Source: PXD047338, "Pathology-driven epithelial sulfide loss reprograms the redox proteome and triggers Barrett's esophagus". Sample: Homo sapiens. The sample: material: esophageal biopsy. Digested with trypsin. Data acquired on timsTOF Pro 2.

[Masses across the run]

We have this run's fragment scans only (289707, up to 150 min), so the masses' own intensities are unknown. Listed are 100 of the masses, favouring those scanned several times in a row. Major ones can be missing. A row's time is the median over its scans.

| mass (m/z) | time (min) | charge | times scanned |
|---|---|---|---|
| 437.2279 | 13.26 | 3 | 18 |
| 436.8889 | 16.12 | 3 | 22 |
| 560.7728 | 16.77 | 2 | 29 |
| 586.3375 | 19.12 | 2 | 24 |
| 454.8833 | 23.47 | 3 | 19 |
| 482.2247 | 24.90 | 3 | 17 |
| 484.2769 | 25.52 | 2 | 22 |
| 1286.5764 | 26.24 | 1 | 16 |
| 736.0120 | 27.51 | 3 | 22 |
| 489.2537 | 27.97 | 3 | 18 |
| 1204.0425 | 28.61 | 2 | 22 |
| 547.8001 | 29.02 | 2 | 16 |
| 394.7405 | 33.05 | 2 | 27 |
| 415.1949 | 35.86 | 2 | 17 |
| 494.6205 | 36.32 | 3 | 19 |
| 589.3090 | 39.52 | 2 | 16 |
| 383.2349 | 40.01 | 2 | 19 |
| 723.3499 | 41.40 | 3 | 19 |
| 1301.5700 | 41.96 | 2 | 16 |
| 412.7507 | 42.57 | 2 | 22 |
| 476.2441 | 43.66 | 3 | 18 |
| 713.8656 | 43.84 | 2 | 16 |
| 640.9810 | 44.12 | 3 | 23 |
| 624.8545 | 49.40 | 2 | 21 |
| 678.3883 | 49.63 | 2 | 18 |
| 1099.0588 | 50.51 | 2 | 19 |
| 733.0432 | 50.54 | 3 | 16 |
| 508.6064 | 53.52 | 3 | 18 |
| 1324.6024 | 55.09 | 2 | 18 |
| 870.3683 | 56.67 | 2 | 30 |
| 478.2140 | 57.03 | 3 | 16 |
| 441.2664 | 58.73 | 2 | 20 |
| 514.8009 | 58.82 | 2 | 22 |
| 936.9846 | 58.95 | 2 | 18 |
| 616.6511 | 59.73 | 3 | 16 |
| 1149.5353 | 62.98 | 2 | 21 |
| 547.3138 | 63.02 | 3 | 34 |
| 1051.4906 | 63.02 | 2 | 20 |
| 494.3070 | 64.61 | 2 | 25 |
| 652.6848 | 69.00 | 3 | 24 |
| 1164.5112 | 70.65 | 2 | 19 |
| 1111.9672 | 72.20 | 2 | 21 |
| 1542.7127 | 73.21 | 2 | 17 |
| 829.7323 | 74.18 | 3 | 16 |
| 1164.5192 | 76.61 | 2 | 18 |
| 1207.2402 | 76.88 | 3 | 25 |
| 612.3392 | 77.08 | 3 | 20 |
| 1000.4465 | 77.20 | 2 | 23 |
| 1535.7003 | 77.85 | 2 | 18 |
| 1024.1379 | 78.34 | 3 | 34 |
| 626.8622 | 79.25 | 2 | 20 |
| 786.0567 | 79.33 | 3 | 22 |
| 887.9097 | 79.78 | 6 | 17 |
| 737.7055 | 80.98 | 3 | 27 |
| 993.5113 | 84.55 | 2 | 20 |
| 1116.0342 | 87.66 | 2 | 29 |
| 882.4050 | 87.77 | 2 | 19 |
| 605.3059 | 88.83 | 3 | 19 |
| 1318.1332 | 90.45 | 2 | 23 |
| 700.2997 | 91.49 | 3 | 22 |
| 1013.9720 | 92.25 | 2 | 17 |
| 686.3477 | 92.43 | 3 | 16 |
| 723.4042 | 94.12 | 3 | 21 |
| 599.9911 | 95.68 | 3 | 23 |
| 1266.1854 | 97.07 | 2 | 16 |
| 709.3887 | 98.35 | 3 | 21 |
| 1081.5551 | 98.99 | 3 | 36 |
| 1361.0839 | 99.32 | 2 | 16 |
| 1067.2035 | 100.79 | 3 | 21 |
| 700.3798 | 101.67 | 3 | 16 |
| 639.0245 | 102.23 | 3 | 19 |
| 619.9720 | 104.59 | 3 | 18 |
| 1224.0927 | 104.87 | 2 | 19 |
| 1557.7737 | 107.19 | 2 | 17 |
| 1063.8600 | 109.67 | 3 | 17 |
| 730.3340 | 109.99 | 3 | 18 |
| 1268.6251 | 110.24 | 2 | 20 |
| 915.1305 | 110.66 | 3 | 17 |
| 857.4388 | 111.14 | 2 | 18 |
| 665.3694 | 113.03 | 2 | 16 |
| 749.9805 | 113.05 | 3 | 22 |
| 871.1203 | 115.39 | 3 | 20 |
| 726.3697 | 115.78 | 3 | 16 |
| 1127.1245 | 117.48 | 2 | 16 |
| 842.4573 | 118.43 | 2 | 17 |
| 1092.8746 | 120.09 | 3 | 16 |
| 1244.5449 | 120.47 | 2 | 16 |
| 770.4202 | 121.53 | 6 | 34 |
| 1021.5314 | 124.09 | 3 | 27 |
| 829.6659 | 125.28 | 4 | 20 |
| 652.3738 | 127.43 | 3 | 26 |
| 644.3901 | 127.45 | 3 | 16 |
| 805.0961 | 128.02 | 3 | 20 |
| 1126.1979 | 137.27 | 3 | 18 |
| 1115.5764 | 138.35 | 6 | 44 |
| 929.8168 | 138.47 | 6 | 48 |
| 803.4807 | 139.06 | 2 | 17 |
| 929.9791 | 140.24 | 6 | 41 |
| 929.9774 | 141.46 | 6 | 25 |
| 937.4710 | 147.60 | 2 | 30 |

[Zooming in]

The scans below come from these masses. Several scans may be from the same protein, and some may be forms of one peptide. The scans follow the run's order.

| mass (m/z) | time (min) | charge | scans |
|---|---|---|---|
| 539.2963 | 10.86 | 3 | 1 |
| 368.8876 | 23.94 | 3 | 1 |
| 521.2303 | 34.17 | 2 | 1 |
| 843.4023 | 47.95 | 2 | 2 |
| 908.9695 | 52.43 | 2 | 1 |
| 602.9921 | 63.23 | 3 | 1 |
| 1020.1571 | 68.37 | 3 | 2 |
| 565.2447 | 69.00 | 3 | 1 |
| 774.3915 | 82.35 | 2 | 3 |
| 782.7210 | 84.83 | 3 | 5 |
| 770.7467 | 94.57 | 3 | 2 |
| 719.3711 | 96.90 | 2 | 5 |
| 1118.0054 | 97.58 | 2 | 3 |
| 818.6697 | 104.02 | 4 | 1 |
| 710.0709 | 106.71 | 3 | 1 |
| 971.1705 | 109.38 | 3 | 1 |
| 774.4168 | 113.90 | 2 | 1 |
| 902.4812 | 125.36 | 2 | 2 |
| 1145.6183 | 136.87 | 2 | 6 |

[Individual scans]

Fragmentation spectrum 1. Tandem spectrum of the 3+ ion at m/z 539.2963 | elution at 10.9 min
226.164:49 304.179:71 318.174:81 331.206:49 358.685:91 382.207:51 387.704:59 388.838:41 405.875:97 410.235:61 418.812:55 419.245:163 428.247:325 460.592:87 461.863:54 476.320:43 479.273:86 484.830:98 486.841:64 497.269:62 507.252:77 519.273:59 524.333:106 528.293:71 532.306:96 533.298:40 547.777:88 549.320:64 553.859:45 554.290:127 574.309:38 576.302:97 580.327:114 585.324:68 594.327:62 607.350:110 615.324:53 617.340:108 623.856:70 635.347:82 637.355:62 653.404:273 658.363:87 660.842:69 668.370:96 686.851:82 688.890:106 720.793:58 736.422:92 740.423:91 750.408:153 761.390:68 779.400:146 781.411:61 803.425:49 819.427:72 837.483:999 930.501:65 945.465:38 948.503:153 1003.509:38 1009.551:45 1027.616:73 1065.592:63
Annotated peaks: y4-H2O at 410.24, y8²⁺ at 419.25, y4 at 428.25, internal PSPQP at 507.25, p-H2O³⁺ at 533.30, b6 at 554.29, y12-NH3²⁺ at 615.32, internal PKPSPQ at 635.35, y6 at 653.40, b14²⁺ at 686.85, y14²⁺ at 736.42, y7 at 740.42, b8-H2O at 761.39, b8 at 779.40, y8 at 837.48, b10-H2O at 945.47, y9-NH3 at 948.50
Rank 1: GSPKPSPQPSPKPSPK
Conf.: 0.90

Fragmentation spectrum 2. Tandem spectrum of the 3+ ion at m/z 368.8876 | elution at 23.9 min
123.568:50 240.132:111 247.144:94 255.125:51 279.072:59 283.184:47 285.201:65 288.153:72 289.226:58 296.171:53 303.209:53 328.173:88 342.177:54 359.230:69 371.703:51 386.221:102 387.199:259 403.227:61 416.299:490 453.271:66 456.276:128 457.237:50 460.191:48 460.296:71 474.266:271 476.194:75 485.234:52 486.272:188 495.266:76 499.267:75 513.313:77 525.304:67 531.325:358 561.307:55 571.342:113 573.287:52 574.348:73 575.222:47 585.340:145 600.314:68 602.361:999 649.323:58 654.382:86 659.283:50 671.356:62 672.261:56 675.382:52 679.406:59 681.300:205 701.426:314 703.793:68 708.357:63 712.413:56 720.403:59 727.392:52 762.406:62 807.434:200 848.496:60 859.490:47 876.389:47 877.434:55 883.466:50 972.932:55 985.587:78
Annotated peaks: b2-NH3 at 240.13, internal FV at 247.14, y2-H2O at 285.20, y2 at 303.21, b3-H2O at 386.22, b3-NH3 at 387.20, y3 at 416.30, b4-NH3 at 486.27, y4-H2O at 513.31, y4 at 531.33, y5-NH3 at 585.34, y5 at 602.36, b6-H2O at 671.36, y6 at 701.43, y7 at 848.50
Rank 1: QKFVADLRK
Conf.: 0.99

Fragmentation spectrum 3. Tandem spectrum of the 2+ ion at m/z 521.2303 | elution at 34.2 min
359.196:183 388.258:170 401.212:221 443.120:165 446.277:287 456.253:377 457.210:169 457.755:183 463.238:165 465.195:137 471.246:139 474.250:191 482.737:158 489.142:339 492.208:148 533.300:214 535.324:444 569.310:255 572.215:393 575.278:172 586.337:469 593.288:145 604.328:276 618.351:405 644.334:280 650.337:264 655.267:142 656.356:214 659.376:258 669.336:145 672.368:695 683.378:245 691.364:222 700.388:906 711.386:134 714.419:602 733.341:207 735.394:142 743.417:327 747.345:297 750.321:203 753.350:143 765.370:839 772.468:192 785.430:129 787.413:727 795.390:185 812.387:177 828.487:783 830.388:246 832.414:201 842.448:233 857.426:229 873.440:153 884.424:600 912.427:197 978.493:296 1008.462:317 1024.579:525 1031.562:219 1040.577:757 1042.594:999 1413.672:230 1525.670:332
Annotated peaks: y3 at 388.26, y4 at 535.32, y6 at 765.37, y7 at 912.43
Rank 1: EM[Oxidation]DDFLQK
Conf.: 0.90

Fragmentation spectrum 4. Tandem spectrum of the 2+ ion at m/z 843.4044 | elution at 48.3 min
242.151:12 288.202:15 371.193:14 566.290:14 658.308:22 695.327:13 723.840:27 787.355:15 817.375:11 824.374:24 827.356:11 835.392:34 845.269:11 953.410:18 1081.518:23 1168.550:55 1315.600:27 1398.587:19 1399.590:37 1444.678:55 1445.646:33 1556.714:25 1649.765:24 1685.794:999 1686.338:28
Annotated peaks: b2 at 242.15, y2 at 288.20, b3 at 371.19, y4 at 566.29, y10²⁺ at 658.31, y5 at 695.33, y6 at 824.37, y7 at 953.41, y8 at 1081.52, y9 at 1168.55, y10 at 1315.60, b11 at 1398.59, y11 at 1444.68, p at 1685.79
Rank 1: LQEFSKEEEYDIR
Conf.: 0.99

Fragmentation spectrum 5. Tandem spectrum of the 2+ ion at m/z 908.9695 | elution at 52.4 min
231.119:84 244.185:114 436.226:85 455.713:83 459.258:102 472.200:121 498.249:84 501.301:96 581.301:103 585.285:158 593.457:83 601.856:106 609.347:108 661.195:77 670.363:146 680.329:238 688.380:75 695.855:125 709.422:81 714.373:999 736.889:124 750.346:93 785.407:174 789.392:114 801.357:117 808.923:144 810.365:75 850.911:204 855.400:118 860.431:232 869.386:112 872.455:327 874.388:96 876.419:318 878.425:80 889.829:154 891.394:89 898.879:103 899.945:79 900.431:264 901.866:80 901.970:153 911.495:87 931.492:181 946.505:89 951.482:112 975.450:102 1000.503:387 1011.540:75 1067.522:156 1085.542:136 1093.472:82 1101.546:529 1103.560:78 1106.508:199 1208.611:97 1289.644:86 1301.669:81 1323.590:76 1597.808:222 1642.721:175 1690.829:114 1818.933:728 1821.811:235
Annotated peaks: y4 at 459.26, b5-H2O at 498.25, b6-H2O at 585.29, y7 at 714.37, y8 at 785.41, y17-NH3²⁺ at 850.91, y9 at 872.46, p-H2O²⁺ at 899.95, y10 at 1000.50, b11-H2O at 1085.54, y11 at 1101.55, b11 at 1103.56, y13 at 1301.67
Rank 1: VLDTSSLTQSAPASPTNK
Conf.: 0.90

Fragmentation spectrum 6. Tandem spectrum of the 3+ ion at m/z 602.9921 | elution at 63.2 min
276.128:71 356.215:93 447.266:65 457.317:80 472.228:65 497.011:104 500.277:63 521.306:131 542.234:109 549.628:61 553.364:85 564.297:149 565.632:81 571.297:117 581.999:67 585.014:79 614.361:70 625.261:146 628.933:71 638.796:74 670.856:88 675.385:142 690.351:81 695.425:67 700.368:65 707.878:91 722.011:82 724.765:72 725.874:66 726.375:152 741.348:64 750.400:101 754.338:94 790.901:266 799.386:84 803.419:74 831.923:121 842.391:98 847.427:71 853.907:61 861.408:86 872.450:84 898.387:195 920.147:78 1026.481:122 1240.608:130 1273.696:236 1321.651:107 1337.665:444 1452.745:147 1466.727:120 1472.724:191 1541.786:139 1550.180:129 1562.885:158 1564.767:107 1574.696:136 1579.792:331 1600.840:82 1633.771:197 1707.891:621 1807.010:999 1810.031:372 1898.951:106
Annotated peaks: y4 at 521.31, y12²⁺ at 725.87, y7 at 898.39, y8 at 1026.48, y10 at 1240.61, y11 at 1337.67, y13 at 1579.79, y14 at 1707.89
Rank 1: VKELPTLKDM[Oxidation]DFLNK
Conf.: 0.99

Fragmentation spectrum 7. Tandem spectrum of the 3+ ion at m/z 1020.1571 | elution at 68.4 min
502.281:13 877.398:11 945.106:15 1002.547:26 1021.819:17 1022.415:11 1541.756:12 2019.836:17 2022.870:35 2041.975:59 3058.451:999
Annotated peaks: y9 at 1002.55, p at 3058.45
Rank 1: LLQIIDRDGEEEEEEEEPLDESSVKK
Conf.: 0.55
Also possible: anything else (0.45)

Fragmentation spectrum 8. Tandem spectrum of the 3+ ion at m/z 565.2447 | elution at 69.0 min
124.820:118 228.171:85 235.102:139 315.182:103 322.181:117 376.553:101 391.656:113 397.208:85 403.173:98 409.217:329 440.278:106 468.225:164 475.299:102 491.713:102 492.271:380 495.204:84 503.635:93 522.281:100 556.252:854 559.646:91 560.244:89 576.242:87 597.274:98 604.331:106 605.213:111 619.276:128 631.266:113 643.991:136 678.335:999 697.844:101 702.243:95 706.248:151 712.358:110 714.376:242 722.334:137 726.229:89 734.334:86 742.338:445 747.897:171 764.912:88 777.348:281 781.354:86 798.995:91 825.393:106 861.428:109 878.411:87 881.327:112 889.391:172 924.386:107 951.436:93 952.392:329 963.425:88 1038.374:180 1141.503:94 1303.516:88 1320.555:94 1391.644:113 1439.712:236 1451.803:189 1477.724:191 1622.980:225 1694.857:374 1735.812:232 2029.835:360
Annotated peaks: b2 at 228.17, y2 at 322.18, b7²⁺ at 403.17, y3 at 409.22, y4 at 556.25, b5 at 619.28, y5-CH4SO at 678.34, y5 at 742.34, y6 at 889.39, b8 at 952.39
Rank 1: VKM[Oxidation]EDGEFWM[Oxidation]SFR
Conf.: 0.99

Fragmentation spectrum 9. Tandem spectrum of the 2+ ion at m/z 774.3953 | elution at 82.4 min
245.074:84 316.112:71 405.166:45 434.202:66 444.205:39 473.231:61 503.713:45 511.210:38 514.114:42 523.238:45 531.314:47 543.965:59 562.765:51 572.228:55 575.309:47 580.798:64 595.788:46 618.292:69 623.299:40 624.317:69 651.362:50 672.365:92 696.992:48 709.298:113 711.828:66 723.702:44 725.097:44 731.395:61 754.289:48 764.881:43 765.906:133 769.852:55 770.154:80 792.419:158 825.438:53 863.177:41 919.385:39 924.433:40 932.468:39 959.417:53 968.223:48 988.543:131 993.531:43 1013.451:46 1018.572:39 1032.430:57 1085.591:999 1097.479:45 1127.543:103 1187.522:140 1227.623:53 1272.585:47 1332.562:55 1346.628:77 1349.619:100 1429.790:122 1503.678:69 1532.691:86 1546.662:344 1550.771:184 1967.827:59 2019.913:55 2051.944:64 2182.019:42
Annotated peaks: b2 at 245.07, b3 at 316.11, y7 at 792.42, y9 at 988.54, y10 at 1085.59
Rank 1: DEAFPPVPQSLGYK
Conf.: 0.90

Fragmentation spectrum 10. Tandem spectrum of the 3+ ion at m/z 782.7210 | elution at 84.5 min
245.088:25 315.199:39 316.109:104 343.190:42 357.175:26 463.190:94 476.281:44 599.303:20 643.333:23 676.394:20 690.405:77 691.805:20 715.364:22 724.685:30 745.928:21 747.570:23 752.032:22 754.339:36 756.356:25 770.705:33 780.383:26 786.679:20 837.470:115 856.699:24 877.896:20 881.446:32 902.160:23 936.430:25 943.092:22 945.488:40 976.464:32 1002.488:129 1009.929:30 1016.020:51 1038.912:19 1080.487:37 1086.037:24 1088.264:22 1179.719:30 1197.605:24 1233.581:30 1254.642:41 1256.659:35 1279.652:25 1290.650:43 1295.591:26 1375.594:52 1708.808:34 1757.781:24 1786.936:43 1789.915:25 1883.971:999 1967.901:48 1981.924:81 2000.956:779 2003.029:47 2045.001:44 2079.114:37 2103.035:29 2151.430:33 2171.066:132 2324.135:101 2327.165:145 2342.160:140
Compared with scan 9, the neutral mass is about 798.37 Da heavier. Shared peaks include that scan's b3. Moved by the same mass: that scan's y9 to 1786.94 (y17 here), y10 to 1883.97 (y18 here).
Annotated peaks: b3 at 316.11, b4 at 463.19, b7 at 756.36, y9 at 945.49, y19²⁺ at 1016.02, y17 at 1786.94, y18 at 1883.97
Rank 1: DEAFPPVPQSLGYKDLGPNSSK
Conf.: 0.60
Also possible: anything else (0.40)

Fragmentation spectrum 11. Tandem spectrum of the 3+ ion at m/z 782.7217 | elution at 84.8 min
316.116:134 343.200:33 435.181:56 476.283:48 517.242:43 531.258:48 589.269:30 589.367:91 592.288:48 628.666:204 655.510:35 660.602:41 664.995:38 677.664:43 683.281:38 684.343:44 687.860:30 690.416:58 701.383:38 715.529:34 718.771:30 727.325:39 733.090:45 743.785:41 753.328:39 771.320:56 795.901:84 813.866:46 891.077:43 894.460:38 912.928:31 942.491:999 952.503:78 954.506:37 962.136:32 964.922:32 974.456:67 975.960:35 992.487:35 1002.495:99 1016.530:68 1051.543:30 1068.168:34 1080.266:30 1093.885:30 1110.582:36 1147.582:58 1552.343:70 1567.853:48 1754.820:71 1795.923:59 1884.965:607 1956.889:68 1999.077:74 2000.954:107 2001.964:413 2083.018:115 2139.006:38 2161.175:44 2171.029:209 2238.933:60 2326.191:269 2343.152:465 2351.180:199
Annotated peaks: b3 at 316.12, y15²⁺ at 795.90, y18²⁺ at 942.49, y20²⁺ at 1051.54, y11-H2O at 1147.58
Rank 1: DEAFPPVPQSLGYKDLGPNSSK
Conf.: 0.60
Also possible: anything else (0.40)

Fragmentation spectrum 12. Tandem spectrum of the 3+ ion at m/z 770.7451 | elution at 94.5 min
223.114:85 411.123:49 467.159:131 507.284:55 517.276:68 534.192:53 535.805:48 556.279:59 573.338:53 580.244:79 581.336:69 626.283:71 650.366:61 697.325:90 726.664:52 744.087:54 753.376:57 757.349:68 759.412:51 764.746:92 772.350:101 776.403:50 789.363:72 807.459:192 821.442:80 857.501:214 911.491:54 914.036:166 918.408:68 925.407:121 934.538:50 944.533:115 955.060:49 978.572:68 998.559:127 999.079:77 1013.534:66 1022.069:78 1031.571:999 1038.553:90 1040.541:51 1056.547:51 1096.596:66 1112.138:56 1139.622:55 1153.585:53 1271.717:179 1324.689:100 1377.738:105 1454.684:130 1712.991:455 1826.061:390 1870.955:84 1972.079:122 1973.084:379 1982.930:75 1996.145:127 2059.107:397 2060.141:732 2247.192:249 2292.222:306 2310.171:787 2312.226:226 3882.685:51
Annotated peaks: b4-H2O at 467.16, y10-H2O²⁺ at 507.28, b5-H2O at 580.24, b6 at 697.33, p-H2O³⁺ at 764.75, y15²⁺ at 807.46, y8 at 821.44, b8 at 925.41, y9 at 934.54, y19-NH3²⁺ at 1022.07, y10 at 1031.57, y16 at 1712.99, y17 at 1826.06, y18 at 1973.08, y19-CH4SO at 1996.15, y19 at 2060.14
Rank 1: SYSM[Oxidation]IVNNLLKPISVEGSSKK
Conf.: 0.90

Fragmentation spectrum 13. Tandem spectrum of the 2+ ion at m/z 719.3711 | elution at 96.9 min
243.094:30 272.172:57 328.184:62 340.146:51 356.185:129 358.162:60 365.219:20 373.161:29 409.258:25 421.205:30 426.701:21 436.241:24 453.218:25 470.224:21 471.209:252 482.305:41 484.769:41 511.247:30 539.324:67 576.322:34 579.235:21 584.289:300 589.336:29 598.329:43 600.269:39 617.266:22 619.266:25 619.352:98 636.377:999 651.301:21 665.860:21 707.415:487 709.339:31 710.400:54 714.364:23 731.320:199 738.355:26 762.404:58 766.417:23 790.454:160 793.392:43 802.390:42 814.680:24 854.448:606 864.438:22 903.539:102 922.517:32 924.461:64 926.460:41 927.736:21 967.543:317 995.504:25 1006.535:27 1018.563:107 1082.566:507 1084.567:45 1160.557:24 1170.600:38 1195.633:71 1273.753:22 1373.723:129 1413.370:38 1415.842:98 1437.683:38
Annotated peaks: b2 at 243.09, y2 at 272.17, a3 at 328.18, b3 at 356.19, b4 at 471.21, y4 at 482.31, y5 at 539.32, b5 at 584.29, y11²⁺ at 598.33, y6-NH3 at 619.35, y6 at 636.38, y7 at 707.42, b6 at 731.32, y8-CH4SO at 790.45, y8 at 854.45, y9-CH4SO at 903.54, y9 at 967.54, y10-CH4SO at 1018.56, y10 at 1082.57, y11 at 1195.63
Rank 1: [Acetyl]-AELDLM[Oxidation]APGPLPR
Conf.: 0.99

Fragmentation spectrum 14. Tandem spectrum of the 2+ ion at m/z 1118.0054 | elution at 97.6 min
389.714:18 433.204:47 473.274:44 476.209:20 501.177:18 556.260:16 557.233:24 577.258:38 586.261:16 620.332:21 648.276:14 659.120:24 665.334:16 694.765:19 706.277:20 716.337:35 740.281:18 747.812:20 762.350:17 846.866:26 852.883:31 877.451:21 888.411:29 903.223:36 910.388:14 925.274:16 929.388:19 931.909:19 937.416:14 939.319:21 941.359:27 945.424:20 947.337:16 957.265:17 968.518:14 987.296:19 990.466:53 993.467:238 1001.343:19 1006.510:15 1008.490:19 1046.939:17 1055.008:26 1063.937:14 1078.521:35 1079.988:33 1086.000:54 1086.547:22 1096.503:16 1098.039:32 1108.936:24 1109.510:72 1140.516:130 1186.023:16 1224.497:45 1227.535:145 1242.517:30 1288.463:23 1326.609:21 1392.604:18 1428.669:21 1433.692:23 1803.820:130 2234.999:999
Annotated peaks: b4 at 433.20, y4 at 473.27, b9-H2O at 990.47, b9 at 1008.49, p-CH4SO²⁺ at 1086.00, p-NH3²⁺ at 1109.51, y9 at 1140.52, y10 at 1227.54, y11 at 1326.61, p at 2235.00
Rank 1: ADFVLM[Oxidation]DTVSM[Dioxidation]PEFMANLR
Conf.: 0.20
Also possible: ADFVLM[Oxidation]DTVSMPEFM[Dioxidation]ANLR (0.15); anything else (0.65)

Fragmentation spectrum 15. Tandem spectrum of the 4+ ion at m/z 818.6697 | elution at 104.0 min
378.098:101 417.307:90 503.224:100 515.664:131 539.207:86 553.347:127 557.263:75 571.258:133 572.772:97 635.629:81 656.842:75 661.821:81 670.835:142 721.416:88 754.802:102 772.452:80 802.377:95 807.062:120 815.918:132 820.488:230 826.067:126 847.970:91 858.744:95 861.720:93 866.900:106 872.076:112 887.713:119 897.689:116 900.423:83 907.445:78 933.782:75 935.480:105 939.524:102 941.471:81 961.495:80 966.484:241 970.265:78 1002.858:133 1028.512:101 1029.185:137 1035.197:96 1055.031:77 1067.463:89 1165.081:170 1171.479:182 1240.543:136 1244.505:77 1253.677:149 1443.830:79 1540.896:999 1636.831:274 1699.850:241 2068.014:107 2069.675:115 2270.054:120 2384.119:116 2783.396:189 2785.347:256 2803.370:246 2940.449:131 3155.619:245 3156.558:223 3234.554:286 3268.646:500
Annotated peaks: b9-H2O²⁺ at 503.22, y4 at 553.35, b12-H2O²⁺ at 661.82, y15²⁺ at 820.49, y13 at 1443.83, y14 at 1540.90
Rank 1: FGRDM[Oxidation]ETIGFAVYEVPPELVGQPAVHLKR
Conf.: 0.60
Also possible: anything else (0.40)

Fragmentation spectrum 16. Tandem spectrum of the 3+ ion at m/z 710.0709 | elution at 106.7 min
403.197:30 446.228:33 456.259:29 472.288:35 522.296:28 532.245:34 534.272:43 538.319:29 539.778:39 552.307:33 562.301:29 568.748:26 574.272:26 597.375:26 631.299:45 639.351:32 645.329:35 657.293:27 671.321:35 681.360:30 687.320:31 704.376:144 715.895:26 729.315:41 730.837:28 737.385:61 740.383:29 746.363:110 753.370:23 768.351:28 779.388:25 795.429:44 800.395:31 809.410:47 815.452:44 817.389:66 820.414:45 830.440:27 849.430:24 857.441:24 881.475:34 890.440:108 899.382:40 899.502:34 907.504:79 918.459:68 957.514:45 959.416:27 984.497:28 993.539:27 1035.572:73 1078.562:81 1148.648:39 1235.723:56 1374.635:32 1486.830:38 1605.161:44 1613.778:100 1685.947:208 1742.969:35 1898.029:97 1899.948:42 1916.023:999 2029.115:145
Annotated peaks: y4 at 552.31, y16³⁺ at 639.35, y5 at 681.36, b8-H2O at 849.43, y7 at 907.50, y8 at 1035.57, y9 at 1148.65, y14 at 1685.95, y16-H2O at 1898.03, y16 at 1916.02, y17 at 2029.12
Rank 1: VITESTVHLIQLLENYKK
Conf.: 0.90

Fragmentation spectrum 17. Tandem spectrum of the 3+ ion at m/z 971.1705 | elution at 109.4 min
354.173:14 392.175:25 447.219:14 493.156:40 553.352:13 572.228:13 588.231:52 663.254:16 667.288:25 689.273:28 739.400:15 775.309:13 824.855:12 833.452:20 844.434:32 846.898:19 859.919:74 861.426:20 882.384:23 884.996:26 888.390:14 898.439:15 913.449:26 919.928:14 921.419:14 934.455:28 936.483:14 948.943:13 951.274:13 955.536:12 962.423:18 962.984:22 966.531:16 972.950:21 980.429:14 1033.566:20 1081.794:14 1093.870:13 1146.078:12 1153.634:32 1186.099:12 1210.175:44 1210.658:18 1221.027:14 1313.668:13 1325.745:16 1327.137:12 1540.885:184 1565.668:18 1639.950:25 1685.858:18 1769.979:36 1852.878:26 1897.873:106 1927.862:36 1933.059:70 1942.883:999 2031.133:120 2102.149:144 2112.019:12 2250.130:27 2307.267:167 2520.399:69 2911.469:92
Annotated peaks: internal GQPA at 354.17, b4 at 493.16, y4 at 553.35, b5-H2O at 588.23, b6 at 663.25, y16²⁺ at 885.00, b9-H2O at 962.42, y17²⁺ at 966.53, b9 at 980.43, y21²⁺ at 1153.63, y22²⁺ at 1210.18, y14 at 1540.89, y15 at 1639.95, y18 at 2031.13, y19 at 2102.15, y23 at 2520.40, p at 2911.47
Rank 1: DM[Oxidation]ETIGFAVYEVPPELVGQPAVHLKR
Conf.: 0.90

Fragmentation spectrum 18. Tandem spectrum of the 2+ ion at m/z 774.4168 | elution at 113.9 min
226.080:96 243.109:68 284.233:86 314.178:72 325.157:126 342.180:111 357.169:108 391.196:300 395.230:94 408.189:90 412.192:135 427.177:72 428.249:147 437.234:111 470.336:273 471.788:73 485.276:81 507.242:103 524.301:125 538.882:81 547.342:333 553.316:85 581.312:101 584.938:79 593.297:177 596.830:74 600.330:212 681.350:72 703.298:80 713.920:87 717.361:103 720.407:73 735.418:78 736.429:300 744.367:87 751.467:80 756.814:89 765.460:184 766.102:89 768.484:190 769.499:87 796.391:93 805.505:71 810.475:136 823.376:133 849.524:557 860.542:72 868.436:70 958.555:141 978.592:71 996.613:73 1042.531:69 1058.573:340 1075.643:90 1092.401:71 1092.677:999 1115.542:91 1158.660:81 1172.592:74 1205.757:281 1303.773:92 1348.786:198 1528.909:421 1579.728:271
Annotated peaks: b3 at 391.20, y4-H2O at 485.28, y5 at 600.33, y7 at 810.48, y9 at 1058.57
Rank 1: NLYVTFPIPDLQK
Conf.: 0.60
Also possible: anything else (0.40)

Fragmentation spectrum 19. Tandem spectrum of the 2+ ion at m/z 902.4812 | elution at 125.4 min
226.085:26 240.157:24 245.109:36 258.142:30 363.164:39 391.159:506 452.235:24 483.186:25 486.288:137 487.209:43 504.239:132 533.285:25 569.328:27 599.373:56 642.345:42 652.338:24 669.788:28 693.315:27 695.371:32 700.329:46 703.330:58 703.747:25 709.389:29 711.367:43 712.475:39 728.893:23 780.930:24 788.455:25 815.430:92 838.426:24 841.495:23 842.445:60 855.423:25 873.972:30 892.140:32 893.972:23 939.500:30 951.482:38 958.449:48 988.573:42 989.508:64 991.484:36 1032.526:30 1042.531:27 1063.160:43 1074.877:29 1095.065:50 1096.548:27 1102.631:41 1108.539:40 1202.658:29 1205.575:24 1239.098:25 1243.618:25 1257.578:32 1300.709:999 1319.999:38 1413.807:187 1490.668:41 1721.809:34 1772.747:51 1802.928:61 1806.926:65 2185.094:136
Annotated peaks: b2-H2O at 226.09, y2-H2O at 258.14, a3 at 363.16, b3 at 391.16, y4 at 486.29, b4-NH3 at 487.21, b4 at 504.24, y5 at 599.37, y11-NH3²⁺ at 642.35, y13²⁺ at 780.93, y7 at 841.50, p-NH3²⁺ at 893.97, y8 at 988.57, y9 at 1102.63, b10 at 1205.58, y11 at 1300.71, y12 at 1413.81
Rank 1: NEFIPTNFEILPLEK
Conf.: 0.99

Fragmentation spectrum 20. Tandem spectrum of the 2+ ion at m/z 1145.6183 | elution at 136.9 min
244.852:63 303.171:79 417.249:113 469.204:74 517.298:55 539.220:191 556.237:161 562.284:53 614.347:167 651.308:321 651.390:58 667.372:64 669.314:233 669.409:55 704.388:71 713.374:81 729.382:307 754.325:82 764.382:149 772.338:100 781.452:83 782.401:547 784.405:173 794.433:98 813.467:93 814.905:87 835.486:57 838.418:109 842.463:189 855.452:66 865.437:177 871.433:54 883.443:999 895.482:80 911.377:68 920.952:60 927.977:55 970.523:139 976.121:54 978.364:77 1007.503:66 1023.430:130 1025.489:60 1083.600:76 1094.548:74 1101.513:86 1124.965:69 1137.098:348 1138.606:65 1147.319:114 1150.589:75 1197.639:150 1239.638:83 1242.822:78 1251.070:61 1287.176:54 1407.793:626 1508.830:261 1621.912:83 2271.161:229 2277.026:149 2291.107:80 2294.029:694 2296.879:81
Annotated peaks: no ion series assigned
Rank 1: no reliable match

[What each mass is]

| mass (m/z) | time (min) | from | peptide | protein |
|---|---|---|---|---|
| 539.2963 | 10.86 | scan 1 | GSPKPSPQPSPKPSPK | LMOD1 |
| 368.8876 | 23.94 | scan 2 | QKFVADLRK | PMM2 |
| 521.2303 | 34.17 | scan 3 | EM[Oxidation]DDFLQK | PMM2 |
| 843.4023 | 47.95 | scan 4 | LQEFSKEEEYDIR | TRIM16 (or a close relative) |
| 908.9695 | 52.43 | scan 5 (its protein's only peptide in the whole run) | VLDTSSLTQSAPASPTNK | RPTOR (rests on one peptide) |
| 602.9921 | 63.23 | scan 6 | VKELPTLKDM[Oxidation]DFLNK | PIP4K2C |
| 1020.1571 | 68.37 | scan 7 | LLQIIDRDGEEEEEEEEPLDESSVKK (uncertain) | CTNNBL1, if the peptide is right |
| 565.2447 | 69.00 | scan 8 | VKM[Oxidation]EDGEFWM[Oxidation]SFR | CAPN1 |
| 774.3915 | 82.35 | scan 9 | DEAFPPVPQSLGYK | CAPN1 |
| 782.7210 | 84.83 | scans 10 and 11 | DEAFPPVPQSLGYKDLGPNSSK (uncertain) | CAPN1, if the peptide is right |
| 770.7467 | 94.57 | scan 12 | SYSM[Oxidation]IVNNLLKPISVEGSSKK | CACYBP |
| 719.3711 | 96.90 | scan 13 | [Acetyl]-AELDLM[Oxidation]APGPLPR | TRIM16 |
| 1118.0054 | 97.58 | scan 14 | ADFVLM[Oxidation]DTVSM[Dioxidation]PEFMANLR (only a guess) | MYO1D, if the peptide is right |
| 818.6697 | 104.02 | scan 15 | FGRDM[Oxidation]ETIGFAVYEVPPELVGQPAVHLKR (uncertain) | CAPN1, if the peptide is right |
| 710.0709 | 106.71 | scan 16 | VITESTVHLIQLLENYKK | TRIM16 (or a close relative) |
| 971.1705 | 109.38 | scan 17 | DM[Oxidation]ETIGFAVYEVPPELVGQPAVHLKR | CAPN1 |
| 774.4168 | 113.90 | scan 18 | NLYVTFPIPDLQK (uncertain) | IDE, if the peptide is right |
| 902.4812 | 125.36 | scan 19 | NEFIPTNFEILPLEK | IDE |
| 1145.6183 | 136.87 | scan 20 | unknown | - |

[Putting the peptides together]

- Scans 2 and 3: 2 peptides of Phosphomannomutase 2 (PMM2, O15305). These scans cover residues 27-34 and 155-163 of its 246 residues.
- Scans 4, 13 and 16: 3 peptides of Tripartite motif-containing protein 16 (TRIM16, O95361). These scans cover residues 2-14, 313-330 and 332-344 of its 564 residues. 2 of the peptides could also come from a close relative.
- Scans 8, 9 and 17: 3 peptides of Calpain-1 catalytic subunit (CAPN1, P07384). These scans cover residues 58-71, 327-339 and 437-462 of its 714 residues. Scans 10, 11 and 15 may belong here too.